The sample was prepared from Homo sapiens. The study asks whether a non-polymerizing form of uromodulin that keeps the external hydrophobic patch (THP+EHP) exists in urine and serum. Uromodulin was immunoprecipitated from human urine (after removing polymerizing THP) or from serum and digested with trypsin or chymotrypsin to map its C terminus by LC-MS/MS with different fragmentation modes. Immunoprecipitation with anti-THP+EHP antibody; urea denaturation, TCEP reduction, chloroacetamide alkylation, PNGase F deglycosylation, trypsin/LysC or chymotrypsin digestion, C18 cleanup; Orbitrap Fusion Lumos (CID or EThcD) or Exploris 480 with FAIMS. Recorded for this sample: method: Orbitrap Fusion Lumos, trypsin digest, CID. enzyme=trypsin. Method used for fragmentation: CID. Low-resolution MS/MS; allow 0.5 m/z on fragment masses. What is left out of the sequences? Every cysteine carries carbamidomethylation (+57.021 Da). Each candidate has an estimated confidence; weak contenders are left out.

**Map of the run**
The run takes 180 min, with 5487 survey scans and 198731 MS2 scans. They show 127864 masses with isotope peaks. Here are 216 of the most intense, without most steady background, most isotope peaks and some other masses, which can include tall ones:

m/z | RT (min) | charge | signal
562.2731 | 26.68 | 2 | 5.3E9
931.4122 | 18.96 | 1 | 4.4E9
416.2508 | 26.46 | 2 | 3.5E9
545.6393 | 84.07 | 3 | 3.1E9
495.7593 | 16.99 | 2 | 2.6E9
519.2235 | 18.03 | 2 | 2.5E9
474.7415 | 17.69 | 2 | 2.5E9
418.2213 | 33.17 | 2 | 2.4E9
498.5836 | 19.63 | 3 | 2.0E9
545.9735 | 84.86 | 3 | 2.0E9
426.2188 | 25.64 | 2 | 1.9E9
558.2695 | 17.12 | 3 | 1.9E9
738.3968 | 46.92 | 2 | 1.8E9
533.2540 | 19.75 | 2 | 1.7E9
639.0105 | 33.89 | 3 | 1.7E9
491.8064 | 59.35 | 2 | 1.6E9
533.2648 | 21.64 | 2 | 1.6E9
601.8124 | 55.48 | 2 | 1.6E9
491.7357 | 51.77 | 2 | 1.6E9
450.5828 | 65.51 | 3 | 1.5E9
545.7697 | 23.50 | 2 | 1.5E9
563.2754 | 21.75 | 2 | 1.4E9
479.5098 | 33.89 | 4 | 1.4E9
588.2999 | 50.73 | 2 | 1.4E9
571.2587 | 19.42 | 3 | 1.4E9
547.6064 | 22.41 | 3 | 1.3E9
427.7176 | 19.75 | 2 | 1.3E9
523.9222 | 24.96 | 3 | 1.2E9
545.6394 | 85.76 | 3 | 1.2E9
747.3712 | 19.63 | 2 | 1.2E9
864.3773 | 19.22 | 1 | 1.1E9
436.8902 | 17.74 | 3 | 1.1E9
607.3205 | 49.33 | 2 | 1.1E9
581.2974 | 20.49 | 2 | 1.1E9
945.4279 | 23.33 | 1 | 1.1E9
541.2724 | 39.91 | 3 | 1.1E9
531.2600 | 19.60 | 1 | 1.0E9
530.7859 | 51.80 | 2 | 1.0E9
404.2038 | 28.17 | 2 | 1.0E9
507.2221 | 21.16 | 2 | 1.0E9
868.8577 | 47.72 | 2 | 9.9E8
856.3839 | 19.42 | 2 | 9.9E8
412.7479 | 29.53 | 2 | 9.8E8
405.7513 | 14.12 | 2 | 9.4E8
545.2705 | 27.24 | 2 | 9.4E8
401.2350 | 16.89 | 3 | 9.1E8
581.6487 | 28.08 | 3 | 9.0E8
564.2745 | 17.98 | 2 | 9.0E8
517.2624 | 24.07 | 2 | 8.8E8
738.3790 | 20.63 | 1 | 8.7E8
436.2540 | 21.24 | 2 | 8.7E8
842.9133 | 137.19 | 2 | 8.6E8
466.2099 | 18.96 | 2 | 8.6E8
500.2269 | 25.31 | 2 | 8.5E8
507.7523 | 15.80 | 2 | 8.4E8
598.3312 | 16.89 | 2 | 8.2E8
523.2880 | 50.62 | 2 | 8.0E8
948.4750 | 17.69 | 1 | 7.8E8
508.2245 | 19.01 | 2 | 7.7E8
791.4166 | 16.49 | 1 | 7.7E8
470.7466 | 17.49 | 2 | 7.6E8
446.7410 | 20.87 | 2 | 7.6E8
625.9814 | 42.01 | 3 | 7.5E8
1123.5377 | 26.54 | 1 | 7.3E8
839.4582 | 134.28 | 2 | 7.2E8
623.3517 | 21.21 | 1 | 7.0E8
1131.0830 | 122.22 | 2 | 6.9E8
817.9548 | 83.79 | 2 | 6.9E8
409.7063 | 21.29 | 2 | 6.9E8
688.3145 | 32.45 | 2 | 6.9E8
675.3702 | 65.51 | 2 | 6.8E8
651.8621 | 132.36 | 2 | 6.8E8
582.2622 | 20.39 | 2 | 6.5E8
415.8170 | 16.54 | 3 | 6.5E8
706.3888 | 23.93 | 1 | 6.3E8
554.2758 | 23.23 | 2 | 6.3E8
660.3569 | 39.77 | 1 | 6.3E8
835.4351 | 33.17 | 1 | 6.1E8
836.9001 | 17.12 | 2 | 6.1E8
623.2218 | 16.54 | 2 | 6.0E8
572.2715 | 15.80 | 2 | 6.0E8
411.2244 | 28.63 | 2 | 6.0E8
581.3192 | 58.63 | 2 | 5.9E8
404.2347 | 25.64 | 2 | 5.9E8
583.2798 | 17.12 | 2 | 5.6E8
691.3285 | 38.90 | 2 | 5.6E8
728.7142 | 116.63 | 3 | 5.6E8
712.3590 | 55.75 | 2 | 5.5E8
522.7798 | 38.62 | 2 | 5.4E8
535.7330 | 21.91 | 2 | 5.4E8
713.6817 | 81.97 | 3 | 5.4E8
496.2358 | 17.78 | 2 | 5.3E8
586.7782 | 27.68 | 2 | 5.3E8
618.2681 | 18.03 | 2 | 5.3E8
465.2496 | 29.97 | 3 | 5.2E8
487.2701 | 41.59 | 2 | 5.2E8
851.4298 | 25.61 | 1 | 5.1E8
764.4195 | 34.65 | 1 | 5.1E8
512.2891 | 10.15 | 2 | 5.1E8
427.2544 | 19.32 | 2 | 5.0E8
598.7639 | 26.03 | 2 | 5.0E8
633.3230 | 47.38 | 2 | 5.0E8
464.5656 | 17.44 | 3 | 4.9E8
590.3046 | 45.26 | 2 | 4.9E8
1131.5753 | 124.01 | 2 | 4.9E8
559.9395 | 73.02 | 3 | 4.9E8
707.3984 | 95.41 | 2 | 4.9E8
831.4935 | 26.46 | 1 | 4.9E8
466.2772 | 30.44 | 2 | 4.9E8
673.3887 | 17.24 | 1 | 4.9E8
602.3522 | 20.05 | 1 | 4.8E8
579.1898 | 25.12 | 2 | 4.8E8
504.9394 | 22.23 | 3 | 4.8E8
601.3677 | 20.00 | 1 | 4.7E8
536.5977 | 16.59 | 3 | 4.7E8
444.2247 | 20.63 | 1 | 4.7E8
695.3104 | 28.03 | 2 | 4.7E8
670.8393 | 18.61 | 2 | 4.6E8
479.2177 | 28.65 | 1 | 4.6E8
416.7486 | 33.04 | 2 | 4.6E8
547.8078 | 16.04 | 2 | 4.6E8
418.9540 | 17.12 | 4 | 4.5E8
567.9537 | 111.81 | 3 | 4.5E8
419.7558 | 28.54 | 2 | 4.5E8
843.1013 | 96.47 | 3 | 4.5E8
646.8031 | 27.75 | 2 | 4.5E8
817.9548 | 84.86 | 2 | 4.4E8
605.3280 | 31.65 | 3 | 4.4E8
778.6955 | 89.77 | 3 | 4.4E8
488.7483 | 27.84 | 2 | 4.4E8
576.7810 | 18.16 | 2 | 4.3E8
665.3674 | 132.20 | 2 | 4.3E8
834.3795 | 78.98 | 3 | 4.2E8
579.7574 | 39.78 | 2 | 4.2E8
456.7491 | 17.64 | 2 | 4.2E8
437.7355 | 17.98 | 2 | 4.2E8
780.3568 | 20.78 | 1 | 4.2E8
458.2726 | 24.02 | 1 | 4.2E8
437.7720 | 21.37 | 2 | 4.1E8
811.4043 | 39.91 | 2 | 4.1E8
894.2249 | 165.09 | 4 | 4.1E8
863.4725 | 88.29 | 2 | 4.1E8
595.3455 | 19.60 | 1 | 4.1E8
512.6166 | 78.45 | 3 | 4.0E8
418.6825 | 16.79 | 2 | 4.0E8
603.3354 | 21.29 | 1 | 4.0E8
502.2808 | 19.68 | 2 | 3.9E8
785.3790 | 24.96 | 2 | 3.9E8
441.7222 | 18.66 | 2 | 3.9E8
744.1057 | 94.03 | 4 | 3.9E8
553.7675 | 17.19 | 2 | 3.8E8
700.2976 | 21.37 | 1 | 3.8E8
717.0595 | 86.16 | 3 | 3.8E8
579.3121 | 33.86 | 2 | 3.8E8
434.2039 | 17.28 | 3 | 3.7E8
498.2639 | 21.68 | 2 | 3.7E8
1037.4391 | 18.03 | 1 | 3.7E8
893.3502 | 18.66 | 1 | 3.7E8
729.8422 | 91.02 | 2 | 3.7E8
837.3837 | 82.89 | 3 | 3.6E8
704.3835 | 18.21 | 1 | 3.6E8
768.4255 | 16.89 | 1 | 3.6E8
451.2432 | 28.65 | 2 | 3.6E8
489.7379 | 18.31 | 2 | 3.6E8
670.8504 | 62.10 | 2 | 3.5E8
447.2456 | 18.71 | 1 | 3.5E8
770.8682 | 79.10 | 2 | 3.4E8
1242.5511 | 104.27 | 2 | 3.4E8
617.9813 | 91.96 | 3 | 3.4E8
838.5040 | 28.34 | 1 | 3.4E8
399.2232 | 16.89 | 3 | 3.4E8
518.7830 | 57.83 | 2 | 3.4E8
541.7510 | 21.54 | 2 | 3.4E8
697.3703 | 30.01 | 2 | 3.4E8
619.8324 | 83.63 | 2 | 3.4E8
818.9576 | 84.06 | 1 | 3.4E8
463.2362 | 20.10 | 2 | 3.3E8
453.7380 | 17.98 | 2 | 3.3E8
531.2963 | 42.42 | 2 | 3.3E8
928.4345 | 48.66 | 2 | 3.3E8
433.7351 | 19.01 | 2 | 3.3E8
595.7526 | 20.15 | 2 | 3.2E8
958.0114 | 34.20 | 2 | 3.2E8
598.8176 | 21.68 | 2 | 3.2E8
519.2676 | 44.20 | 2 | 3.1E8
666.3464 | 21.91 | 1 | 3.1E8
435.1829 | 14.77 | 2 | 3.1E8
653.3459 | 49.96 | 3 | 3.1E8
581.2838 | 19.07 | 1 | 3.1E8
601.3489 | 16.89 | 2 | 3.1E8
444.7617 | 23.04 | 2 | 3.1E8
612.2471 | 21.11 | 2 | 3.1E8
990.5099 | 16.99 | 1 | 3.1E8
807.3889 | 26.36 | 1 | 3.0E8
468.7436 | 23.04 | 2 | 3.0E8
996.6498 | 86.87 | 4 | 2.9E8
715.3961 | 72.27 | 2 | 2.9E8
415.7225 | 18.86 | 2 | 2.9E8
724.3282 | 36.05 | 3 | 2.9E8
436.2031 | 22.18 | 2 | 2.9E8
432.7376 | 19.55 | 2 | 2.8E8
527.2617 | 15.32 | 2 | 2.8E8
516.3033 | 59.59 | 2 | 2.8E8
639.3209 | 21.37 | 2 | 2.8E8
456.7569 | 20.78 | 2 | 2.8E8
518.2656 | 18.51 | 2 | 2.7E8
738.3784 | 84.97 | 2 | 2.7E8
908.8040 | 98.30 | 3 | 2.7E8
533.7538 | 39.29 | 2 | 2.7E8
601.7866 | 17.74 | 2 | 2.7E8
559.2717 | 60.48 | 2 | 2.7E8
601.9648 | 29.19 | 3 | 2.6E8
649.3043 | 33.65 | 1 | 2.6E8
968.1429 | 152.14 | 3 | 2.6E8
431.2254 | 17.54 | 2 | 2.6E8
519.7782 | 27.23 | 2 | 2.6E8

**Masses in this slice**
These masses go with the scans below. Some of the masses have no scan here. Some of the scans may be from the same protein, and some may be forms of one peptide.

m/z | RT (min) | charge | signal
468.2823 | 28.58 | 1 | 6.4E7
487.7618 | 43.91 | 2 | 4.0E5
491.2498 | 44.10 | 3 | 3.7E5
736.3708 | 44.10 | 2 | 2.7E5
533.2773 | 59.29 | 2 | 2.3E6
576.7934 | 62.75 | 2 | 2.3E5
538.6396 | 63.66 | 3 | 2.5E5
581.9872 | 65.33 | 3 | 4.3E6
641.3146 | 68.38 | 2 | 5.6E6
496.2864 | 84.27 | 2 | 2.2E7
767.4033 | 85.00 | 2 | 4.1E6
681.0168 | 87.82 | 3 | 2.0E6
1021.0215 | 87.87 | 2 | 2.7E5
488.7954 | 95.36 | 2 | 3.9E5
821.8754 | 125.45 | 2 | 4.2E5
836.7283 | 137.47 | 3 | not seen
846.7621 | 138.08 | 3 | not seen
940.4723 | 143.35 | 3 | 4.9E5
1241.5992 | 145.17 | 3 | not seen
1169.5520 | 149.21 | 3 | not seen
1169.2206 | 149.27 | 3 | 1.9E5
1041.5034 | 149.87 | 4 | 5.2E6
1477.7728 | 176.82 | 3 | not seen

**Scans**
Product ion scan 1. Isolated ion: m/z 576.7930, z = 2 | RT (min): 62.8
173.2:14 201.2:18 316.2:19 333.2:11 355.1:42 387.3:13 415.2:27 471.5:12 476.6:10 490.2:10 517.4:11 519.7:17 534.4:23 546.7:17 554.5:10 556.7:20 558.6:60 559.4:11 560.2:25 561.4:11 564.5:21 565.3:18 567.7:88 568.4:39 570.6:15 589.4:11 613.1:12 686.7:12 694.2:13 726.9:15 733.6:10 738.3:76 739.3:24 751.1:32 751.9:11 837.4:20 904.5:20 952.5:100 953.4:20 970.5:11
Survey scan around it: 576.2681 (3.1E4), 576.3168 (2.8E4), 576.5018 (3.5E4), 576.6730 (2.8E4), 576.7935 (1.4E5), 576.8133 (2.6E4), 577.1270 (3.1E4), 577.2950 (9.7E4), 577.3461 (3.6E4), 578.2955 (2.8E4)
Assignment: SLDVYELDAK
Posterior probability: 0.75
Protein: Acid ceramidase (ASAH1, Q13510), if the peptide is right
Fragment assignments: 173.2 = a2 | 201.2 = b2 | 316.2 = b3 | 333.2 = y3 | 387.3 = a4 | 415.2 = b4 | 560.2 = b5-H2O | 561.4 = b5-H2O M+1 | 567.7 = prec-H2O++ | 738.3 = y6 | 739.3 = y6 M+1 | 837.4 = y7 | 952.5 = y8 | 953.4 = y8 M+1

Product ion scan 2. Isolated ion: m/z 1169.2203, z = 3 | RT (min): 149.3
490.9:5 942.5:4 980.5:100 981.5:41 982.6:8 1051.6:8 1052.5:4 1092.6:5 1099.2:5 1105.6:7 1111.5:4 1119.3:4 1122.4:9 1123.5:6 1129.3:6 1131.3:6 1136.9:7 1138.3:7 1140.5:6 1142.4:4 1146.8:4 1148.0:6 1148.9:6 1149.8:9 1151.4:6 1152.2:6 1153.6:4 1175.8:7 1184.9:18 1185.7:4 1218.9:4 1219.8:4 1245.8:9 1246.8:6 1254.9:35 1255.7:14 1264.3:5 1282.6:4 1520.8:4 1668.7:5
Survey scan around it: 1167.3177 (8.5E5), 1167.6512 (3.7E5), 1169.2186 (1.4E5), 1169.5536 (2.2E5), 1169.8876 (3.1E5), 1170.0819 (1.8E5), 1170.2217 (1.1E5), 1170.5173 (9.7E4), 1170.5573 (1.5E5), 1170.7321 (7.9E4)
Assignment: YNQETPM(+15.99)EICLN(+0.98)GTPALAYLASAPPPLCPSGR
Posterior probability: 0.40
Protein: 5'-3' exonuclease PLD3 (PLD3, Q8IV08), if the peptide is right
Fragment assignments: 490.9 = y9++ | 980.5 = y9 | 981.5 = y9 M+1 | 1051.6 = y10 | 1052.5 = y10 M+1 | 1092.6 = b19++ | 1122.4 = b9 | 1123.5 = b9 M+1 | 1184.9 = b21++ | 1254.9 = b23-H2O++ | 1282.6 = b10 | 1668.7 = b14

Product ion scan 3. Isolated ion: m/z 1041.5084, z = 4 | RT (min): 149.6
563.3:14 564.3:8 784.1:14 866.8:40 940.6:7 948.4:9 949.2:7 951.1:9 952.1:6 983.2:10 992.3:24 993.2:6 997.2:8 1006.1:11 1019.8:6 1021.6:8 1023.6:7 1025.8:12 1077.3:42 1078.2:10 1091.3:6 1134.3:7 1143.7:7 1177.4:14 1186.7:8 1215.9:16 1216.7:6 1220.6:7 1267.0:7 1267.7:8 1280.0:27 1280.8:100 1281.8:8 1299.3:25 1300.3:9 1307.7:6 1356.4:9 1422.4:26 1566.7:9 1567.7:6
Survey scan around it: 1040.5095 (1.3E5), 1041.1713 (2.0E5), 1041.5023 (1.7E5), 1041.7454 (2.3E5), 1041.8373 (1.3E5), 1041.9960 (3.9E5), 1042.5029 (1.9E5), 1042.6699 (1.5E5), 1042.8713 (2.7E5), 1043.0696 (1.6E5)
Assignment: not identified

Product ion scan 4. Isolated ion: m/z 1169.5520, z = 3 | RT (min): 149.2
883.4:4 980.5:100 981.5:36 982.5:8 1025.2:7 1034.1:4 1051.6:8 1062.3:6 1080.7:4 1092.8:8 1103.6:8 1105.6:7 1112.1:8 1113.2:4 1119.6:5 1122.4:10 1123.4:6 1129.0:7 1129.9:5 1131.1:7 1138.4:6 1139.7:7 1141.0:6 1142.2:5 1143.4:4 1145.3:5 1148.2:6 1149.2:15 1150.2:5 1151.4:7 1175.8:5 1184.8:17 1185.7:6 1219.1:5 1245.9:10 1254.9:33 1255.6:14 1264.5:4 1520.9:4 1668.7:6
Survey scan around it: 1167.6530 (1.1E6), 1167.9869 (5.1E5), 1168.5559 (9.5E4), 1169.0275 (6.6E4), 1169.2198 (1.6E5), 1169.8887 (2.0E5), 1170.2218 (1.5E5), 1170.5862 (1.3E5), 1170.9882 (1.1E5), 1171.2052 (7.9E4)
Assignment: YNQETPM(+15.99)EICLN(+0.98)GTPALAYLASAPPPLCPSGR via the M+1 peak
Posterior probability: 0.40
Lower-ranked matches: YN(+0.98)QETPM(+15.99)EICLNGTPALAYLASAPPPLCPSGR via the M+1 peak 0.10
Protein: 5'-3' exonuclease PLD3 (PLD3, Q8IV08), if the peptide is right
Fragment assignments, assuming the first: 883.4 = y8 | 980.5 = y9 | 981.5 = y9 M+1 | 1051.6 = y10 | 1092.8 = b19++ | 1122.4 = b9 | 1123.4 = b9 M+1 | 1149.2 = b20++ | 1184.8 = b21++ | 1219.1 = b22-H2O++ | 1254.9 = b23-H2O++ | 1264.5 = b10-H2O | 1668.7 = b14

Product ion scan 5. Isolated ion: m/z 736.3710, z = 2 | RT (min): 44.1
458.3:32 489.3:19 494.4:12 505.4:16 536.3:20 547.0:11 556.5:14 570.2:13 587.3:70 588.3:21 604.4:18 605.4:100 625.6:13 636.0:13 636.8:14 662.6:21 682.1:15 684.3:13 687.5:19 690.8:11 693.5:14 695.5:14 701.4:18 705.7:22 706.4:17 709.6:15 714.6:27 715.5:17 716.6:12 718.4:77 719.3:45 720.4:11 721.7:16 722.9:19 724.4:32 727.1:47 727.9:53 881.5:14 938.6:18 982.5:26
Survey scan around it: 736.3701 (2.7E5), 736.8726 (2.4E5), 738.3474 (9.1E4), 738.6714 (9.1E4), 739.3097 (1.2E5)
Assignment: YVVQTNYDRWK
Posterior probability: 0.99
Protein: Acid ceramidase (ASAH1, Q13510)
Fragment assignments: 489.3 = y3 | 604.4 = y4 | 605.4 = y9++ | 727.1 = prec-H2O++ | 881.5 = y6 | 982.5 = y7

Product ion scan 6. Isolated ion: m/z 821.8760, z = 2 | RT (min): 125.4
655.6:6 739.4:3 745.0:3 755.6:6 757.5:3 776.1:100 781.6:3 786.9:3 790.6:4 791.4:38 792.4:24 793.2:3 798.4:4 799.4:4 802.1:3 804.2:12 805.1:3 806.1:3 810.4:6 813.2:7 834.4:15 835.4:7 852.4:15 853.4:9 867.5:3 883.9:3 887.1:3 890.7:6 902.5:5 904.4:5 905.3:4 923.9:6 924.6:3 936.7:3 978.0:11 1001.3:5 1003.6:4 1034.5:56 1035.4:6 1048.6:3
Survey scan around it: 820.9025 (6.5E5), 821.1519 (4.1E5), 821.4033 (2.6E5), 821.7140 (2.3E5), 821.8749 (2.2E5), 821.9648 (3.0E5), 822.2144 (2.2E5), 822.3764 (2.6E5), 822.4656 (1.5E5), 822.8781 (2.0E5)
Assignment: SGM(+15.99)TTGSTLPVEGGFW
Posterior probability: 0.55
Protein: L-xylulose reductase (DCXR, Q7Z4W1), if the peptide is right
Fragment assignments: 739.4 = b8 | 791.4 = y7 | 792.4 = y7 M+1 | 834.4 = b9-H2O | 835.4 = b9-H2O M+1 | 852.4 = b9 | 853.4 = b9 M+1 | 904.4 = y8 | 1048.6 = b11

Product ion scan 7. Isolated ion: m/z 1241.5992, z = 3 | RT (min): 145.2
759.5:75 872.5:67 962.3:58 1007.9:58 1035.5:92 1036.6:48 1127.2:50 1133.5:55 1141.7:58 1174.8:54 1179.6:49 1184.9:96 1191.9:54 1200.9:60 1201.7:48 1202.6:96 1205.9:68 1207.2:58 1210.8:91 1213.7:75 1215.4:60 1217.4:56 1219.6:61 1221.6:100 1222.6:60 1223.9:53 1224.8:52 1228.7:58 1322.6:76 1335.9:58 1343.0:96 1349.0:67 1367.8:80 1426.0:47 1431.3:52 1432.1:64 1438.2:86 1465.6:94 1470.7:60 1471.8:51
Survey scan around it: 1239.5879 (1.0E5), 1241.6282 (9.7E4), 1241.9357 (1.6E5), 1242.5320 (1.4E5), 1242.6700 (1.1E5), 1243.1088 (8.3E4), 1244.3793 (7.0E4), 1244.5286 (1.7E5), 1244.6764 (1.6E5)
Assignment: RTPEVTCVVVDVSQDDPEVQFTWYINNEQVR
Posterior probability: 0.90
Fragment assignments: 759.5 = y6 | 872.5 = y7 | 962.3 = y15++ | 1035.5 = y8 | 1036.6 = y8 M+1 | 1184.9 = y19++ | 1221.6 = y9 | 1222.6 = y9 M+1 | 1322.6 = y10

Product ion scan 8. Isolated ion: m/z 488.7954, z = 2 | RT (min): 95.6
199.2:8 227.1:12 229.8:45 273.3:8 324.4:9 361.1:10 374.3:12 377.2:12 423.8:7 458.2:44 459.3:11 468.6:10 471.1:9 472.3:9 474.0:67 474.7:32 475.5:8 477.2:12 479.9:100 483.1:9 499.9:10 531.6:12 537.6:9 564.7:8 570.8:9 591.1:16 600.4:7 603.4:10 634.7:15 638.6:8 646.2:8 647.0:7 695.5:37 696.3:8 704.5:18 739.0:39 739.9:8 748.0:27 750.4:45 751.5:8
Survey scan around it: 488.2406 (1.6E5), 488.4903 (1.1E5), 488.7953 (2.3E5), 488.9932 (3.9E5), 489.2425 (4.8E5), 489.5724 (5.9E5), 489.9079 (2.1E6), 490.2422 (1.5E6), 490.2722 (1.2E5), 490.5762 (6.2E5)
Assignment: no peptide assigned

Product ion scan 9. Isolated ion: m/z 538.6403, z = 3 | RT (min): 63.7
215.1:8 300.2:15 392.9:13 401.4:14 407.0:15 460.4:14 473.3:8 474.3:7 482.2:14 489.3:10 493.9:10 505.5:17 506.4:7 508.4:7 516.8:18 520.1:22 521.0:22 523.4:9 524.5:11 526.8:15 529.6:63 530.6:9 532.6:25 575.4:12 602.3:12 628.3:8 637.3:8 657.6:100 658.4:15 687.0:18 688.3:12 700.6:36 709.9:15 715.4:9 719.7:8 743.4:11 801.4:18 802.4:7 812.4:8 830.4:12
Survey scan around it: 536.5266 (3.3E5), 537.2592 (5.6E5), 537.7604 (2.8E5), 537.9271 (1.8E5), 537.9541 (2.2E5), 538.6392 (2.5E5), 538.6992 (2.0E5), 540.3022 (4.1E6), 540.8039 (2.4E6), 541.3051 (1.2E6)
Assignment: LKKPVAFSDYIHPV
Posterior probability: 0.99
Protein: Prothrombin (F2, P00734)
Fragment assignments: 215.1 = y2 | 392.9 = b7++ | 489.3 = y8++ | 493.9 = b9++ | 575.4 = b10++ | 628.3 = y5 | 637.3 = b6 | 687.0 = y12++ | 700.6 = b12++ | 743.4 = y6 | 812.4 = y7-H2O | 830.4 = y7

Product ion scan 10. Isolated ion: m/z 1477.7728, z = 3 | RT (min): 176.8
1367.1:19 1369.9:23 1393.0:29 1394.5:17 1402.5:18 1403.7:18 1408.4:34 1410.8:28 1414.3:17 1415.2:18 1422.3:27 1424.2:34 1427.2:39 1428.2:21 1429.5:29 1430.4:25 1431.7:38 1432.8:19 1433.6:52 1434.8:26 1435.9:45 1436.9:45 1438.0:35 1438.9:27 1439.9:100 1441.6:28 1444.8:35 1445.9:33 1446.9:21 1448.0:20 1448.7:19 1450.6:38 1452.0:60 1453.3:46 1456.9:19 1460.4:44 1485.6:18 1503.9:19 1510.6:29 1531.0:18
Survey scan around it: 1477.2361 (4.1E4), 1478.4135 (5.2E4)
Assignment: ELEDFKLQHGSILGFPKAKPYEGSILEADCDILIPAASEK via the M+2 peak
Posterior probability: 0.40
Protein: Glutamate dehydrogenase 1, mitochondrial (GLUD1, P00367), if the peptide is right
Fragment assignments: 1431.7 = y26++ | 1460.4 = y27++

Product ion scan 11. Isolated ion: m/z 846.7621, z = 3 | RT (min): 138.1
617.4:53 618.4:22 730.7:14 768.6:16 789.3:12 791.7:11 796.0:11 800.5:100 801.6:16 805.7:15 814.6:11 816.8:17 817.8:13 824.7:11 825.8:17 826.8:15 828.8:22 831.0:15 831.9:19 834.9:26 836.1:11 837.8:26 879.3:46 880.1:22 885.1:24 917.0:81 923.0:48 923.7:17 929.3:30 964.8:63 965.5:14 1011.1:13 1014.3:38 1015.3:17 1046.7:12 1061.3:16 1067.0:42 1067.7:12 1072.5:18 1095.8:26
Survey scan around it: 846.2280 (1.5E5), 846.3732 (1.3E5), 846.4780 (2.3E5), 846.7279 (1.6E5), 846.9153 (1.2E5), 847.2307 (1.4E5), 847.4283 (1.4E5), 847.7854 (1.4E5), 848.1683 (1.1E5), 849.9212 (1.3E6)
Assignment: SFIYVAVM(+15.99)NYLPTLEFSHPHR via the M+1 peak
Posterior probability: 0.70
Protein: 5'-3' exonuclease PLD3 (PLD3, Q8IV08), if the peptide is right
Fragment assignments: 879.3 = y14++ or b15++ | 929.3 = y15++ | 964.8 = y16++ | 1014.3 = y17++ | 1095.8 = y18++

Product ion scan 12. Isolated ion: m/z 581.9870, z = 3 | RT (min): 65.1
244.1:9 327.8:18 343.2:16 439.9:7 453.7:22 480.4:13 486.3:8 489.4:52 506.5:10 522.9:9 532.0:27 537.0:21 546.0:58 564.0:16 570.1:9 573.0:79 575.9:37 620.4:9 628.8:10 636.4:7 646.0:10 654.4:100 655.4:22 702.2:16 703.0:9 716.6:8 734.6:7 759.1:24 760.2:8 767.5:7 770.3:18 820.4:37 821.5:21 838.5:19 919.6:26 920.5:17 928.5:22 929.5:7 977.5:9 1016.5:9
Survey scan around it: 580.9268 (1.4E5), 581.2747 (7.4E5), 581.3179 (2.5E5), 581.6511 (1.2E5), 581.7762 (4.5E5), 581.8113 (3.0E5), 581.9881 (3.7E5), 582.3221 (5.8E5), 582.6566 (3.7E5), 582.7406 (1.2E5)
Assignment: no reliable match

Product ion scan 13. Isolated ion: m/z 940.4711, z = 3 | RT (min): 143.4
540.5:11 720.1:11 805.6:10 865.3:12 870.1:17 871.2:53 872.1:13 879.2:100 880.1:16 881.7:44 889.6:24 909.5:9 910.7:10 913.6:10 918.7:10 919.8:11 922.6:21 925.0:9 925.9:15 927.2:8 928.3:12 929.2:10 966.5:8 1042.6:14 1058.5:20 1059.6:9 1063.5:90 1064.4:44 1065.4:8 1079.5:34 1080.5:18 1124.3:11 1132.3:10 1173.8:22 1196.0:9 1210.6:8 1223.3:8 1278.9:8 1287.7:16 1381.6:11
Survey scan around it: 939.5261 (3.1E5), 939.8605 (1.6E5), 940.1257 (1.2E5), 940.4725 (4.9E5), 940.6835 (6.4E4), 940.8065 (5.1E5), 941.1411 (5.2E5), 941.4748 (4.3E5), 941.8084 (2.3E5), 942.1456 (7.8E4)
Assignment: IMQ(+0.98)VVDEKLPGLLGN(+0.98)FPGPFEEEMK
Posterior probability: 0.30
Lower-ranked matches: IMQVVDEKLPGLLGN(+0.98)FPGPFEEEMK via the M+1 peak 0.30; IMQ(+0.98)VVDEKLPGLLGNFPGPFEEEMK via the M+1 peak 0.25
The extra dalton could be deamidation or an isotope peak.
Protein: Acid ceramidase (ASAH1, Q13510)
Fragment assignments, assuming the first: 805.6 = b15++ | 870.1 = b16-H2O++ | 879.2 = b16++ | 881.7 = y16++ | 909.5 = y7 | 918.7 = b17-H2O++ | 966.5 = y8 | 1063.5 = y9 | 1064.4 = y9 M+1 | 1210.6 = y10

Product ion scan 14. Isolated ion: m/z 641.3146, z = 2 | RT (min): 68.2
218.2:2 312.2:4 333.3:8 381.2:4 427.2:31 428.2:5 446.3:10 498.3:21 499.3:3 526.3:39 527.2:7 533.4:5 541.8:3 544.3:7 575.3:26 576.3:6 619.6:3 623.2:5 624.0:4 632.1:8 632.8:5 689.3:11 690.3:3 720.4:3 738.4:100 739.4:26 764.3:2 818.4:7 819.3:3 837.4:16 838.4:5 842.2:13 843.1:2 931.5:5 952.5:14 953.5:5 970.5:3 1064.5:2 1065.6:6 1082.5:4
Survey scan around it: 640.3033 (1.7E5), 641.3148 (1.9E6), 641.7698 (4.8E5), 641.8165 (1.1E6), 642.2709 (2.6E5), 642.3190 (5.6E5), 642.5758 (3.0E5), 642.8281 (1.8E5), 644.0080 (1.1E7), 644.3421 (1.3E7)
Assignment: ESLDVYELDAK
Posterior probability: 0.99
Protein: Acid ceramidase (ASAH1, Q13510)
Fragment assignments: 218.2 = y2 | 312.2 = b3-H2O | 333.3 = y3 | 427.2 = b4-H2O | 446.3 = y4 | 526.3 = b5-H2O | 527.2 = b5-H2O M+1 | 533.4 = y9++ | 544.3 = b5 | 575.3 = y5 | 576.3 = y5 M+1 | 632.1 = prec-H2O++ | 689.3 = b6-H2O | 720.4 = y6-H2O | 738.4 = y6 | 739.4 = y6 M+1 | 818.4 = b7-H2O | 819.3 = b7-H2O M+1 | 837.4 = y7 | 838.4 = y7 M+1 | 931.5 = b8-H2O | 952.5 = y8 | 953.5 = y8 M+1 | 1064.5 = b9 | 1065.6 = y9

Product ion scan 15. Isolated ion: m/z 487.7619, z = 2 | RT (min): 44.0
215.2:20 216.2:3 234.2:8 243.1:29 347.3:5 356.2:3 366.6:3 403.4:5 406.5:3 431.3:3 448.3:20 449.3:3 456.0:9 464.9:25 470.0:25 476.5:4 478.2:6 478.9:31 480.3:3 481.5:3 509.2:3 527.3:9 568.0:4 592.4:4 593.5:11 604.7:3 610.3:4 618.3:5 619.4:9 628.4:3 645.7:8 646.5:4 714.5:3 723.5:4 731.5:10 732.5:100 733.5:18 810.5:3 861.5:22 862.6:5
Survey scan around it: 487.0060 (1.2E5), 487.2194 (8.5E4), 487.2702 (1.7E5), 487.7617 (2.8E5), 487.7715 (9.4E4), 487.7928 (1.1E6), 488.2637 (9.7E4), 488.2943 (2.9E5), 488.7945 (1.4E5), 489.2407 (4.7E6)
Assignment: LELNGTEAK
Posterior probability: 0.99
Protein: Complement component 1 Q subcomponent-binding protein, mitochondrial (C1QBP, Q07021)
Fragment assignments: 215.2 = a2 | 243.1 = b2 | 347.3 = y3 | 356.2 = b3 | 448.3 = y4 | 449.3 = y4 M+1 | 478.9 = prec-H2O++ | 509.2 = b5-H2O | 527.3 = b5 | 610.3 = b6-H2O | 619.4 = y6 | 628.4 = b6 | 714.5 = y7-H2O | 732.5 = y7 | 733.5 = y7 M+1 | 810.5 = b8-H2O | 861.5 = y8 | 862.6 = y8 M+1

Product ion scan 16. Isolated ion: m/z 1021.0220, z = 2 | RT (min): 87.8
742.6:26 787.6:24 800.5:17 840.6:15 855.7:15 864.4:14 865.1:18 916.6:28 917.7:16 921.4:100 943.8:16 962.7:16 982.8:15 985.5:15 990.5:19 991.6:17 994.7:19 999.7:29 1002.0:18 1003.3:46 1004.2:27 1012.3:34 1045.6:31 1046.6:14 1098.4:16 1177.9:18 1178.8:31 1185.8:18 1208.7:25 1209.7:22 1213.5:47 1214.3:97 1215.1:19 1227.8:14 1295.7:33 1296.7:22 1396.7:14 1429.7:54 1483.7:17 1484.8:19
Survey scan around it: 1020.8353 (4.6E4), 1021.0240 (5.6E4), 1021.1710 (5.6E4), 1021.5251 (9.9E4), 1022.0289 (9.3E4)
Assignment: TVLEN(+0.98)STSYEEAKNLLTK
Posterior probability: 0.95
Protein: Acid ceramidase (ASAH1, Q13510)
Fragment assignments: 742.6 = y13++ | 787.6 = y7 | 864.4 = y15++ | 916.6 = y8 | 917.7 = y8 M+1 | 921.4 = y16++ | 1012.3 = prec-H2O++ | 1045.6 = y9 | 1046.6 = y9 M+1 | 1208.7 = y10 | 1209.7 = y10 M+1 | 1295.7 = y11 | 1296.7 = y11 M+1 | 1396.7 = y12 | 1483.7 = y13 | 1484.8 = y13 M+1

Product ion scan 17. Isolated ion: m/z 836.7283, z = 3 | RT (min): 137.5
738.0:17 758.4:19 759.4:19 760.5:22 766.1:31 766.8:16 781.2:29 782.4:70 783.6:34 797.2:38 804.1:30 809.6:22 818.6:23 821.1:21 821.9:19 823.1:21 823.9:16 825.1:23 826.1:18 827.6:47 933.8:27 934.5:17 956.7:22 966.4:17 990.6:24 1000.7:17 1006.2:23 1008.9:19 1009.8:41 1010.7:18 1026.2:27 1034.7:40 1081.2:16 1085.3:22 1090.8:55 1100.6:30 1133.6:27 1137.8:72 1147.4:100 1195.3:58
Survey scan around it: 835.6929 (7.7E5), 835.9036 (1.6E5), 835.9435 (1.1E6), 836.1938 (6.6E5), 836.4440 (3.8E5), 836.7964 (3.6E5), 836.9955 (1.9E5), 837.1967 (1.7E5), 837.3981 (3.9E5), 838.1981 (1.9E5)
Assignment: SQLEAIFLRDWDSPYSHDLDT
Posterior probability: 0.99
Protein: 5'-3' exonuclease PLD3 (PLD3, Q8IV08)
Fragment assignments: 738.0 = b12++ | 781.2 = b13++ | 797.2 = b20+++ | 804.1 = y13++ | 821.1 = b14-H2O++ | 933.8 = y15++ | 990.6 = y16++ | 1026.2 = y17++ | 1034.7 = y9 | 1081.2 = b18++ | 1090.8 = y18++ | 1137.8 = b19++ | 1147.4 = y19++ | 1195.3 = b20++

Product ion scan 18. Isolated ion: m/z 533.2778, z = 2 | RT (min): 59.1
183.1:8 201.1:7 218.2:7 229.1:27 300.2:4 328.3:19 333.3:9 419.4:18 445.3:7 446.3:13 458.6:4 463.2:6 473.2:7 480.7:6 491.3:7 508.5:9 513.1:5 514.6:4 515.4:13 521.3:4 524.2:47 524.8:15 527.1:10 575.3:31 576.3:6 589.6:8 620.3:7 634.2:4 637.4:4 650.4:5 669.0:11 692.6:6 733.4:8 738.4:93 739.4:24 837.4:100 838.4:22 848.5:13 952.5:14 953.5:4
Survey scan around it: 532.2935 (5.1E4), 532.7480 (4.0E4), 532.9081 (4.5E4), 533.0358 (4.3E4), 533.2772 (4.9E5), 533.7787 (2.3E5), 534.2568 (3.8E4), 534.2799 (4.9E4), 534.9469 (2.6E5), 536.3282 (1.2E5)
Relative to scan 14, this peptide measures about 216.07 Da lighter. The peaks in common include that scan's y2, y3, y4, y5, y6, y7 and y8. Moved by the same mass: that scan's b5 to 328.3 (b3 here), b9 to 848.5 (b7 here).
Assignment: LDVYELDAK
Posterior probability: 0.99
Protein: Acid ceramidase (ASAH1, Q13510)
Fragment assignments: 218.2 = y2 | 229.1 = b2 | 300.2 = a3 | 328.3 = b3 | 333.3 = y3 | 419.4 = y7++ | 446.3 = y4 | 463.2 = a4 | 473.2 = b4-H2O | 491.3 = b4 | 524.2 = prec-H2O++ | 575.3 = y5 | 576.3 = y5 M+1 | 620.3 = b5 | 733.4 = b6 | 738.4 = y6 | 739.4 = y6 M+1 | 837.4 = y7 | 838.4 = y7 M+1 | 848.5 = b7 | 952.5 = y8 | 953.5 = y8 M+1

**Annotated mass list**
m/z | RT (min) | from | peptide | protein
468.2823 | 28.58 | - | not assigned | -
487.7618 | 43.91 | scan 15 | LELNGTEAK | C1QBP
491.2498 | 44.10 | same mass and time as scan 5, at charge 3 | YVVQTNYDRWK | ASAH1
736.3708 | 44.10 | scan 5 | YVVQTNYDRWK | ASAH1
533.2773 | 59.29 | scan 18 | LDVYELDAK | ASAH1
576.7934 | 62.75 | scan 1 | SLDVYELDAK (uncertain) | ASAH1, if the peptide is right
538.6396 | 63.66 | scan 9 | LKKPVAFSDYIHPV | F2
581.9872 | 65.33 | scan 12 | not assigned | -
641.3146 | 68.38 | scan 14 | ESLDVYELDAK | ASAH1
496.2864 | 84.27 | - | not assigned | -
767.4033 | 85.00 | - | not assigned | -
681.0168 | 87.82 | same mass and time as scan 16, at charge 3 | TVLEN(+0.98)STSYEEAKNLLTK | ASAH1
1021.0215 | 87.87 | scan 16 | TVLEN(+0.98)STSYEEAKNLLTK | ASAH1
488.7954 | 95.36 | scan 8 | not assigned | -
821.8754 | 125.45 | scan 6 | SGM(+15.99)TTGSTLPVEGGFW (uncertain) | DCXR, if the peptide is right
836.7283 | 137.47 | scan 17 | SQLEAIFLRDWDSPYSHDLDT | PLD3
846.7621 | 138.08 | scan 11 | SFIYVAVM(+15.99)NYLPTLEFSHPHR via the M+1 peak (uncertain) | PLD3, if the peptide is right
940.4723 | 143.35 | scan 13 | IMQ(+0.98)VVDEKLPGLLGN(+0.98)FPGPFEEEMK (uncertain) | ASAH1
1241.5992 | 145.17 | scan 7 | RTPEVTCVVVDVSQDDPEVQFTWYINNEQVR | -
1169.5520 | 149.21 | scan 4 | YNQETPM(+15.99)EICLN(+0.98)GTPALAYLASAPPPLCPSGR via the M+1 peak (only a guess) | PLD3, if the peptide is right
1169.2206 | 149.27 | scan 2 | YNQETPM(+15.99)EICLN(+0.98)GTPALAYLASAPPPLCPSGR (only a guess) | PLD3, if the peptide is right
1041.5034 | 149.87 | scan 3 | not assigned | -
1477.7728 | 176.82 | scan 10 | ELEDFKLQHGSILGFPKAKPYEGSILEADCDILIPAASEK via the M+2 peak (only a guess) | GLUD1, if the peptide is right

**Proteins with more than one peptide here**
- Scans 5, 13, 14, 16 and 18: 5 peptides of Acid ceramidase (ASAH1, Q13510). These scans cover residues 93-117, 255-272, 300-310 and 315-325 of its 395 residues. Scan 1 may belong here too.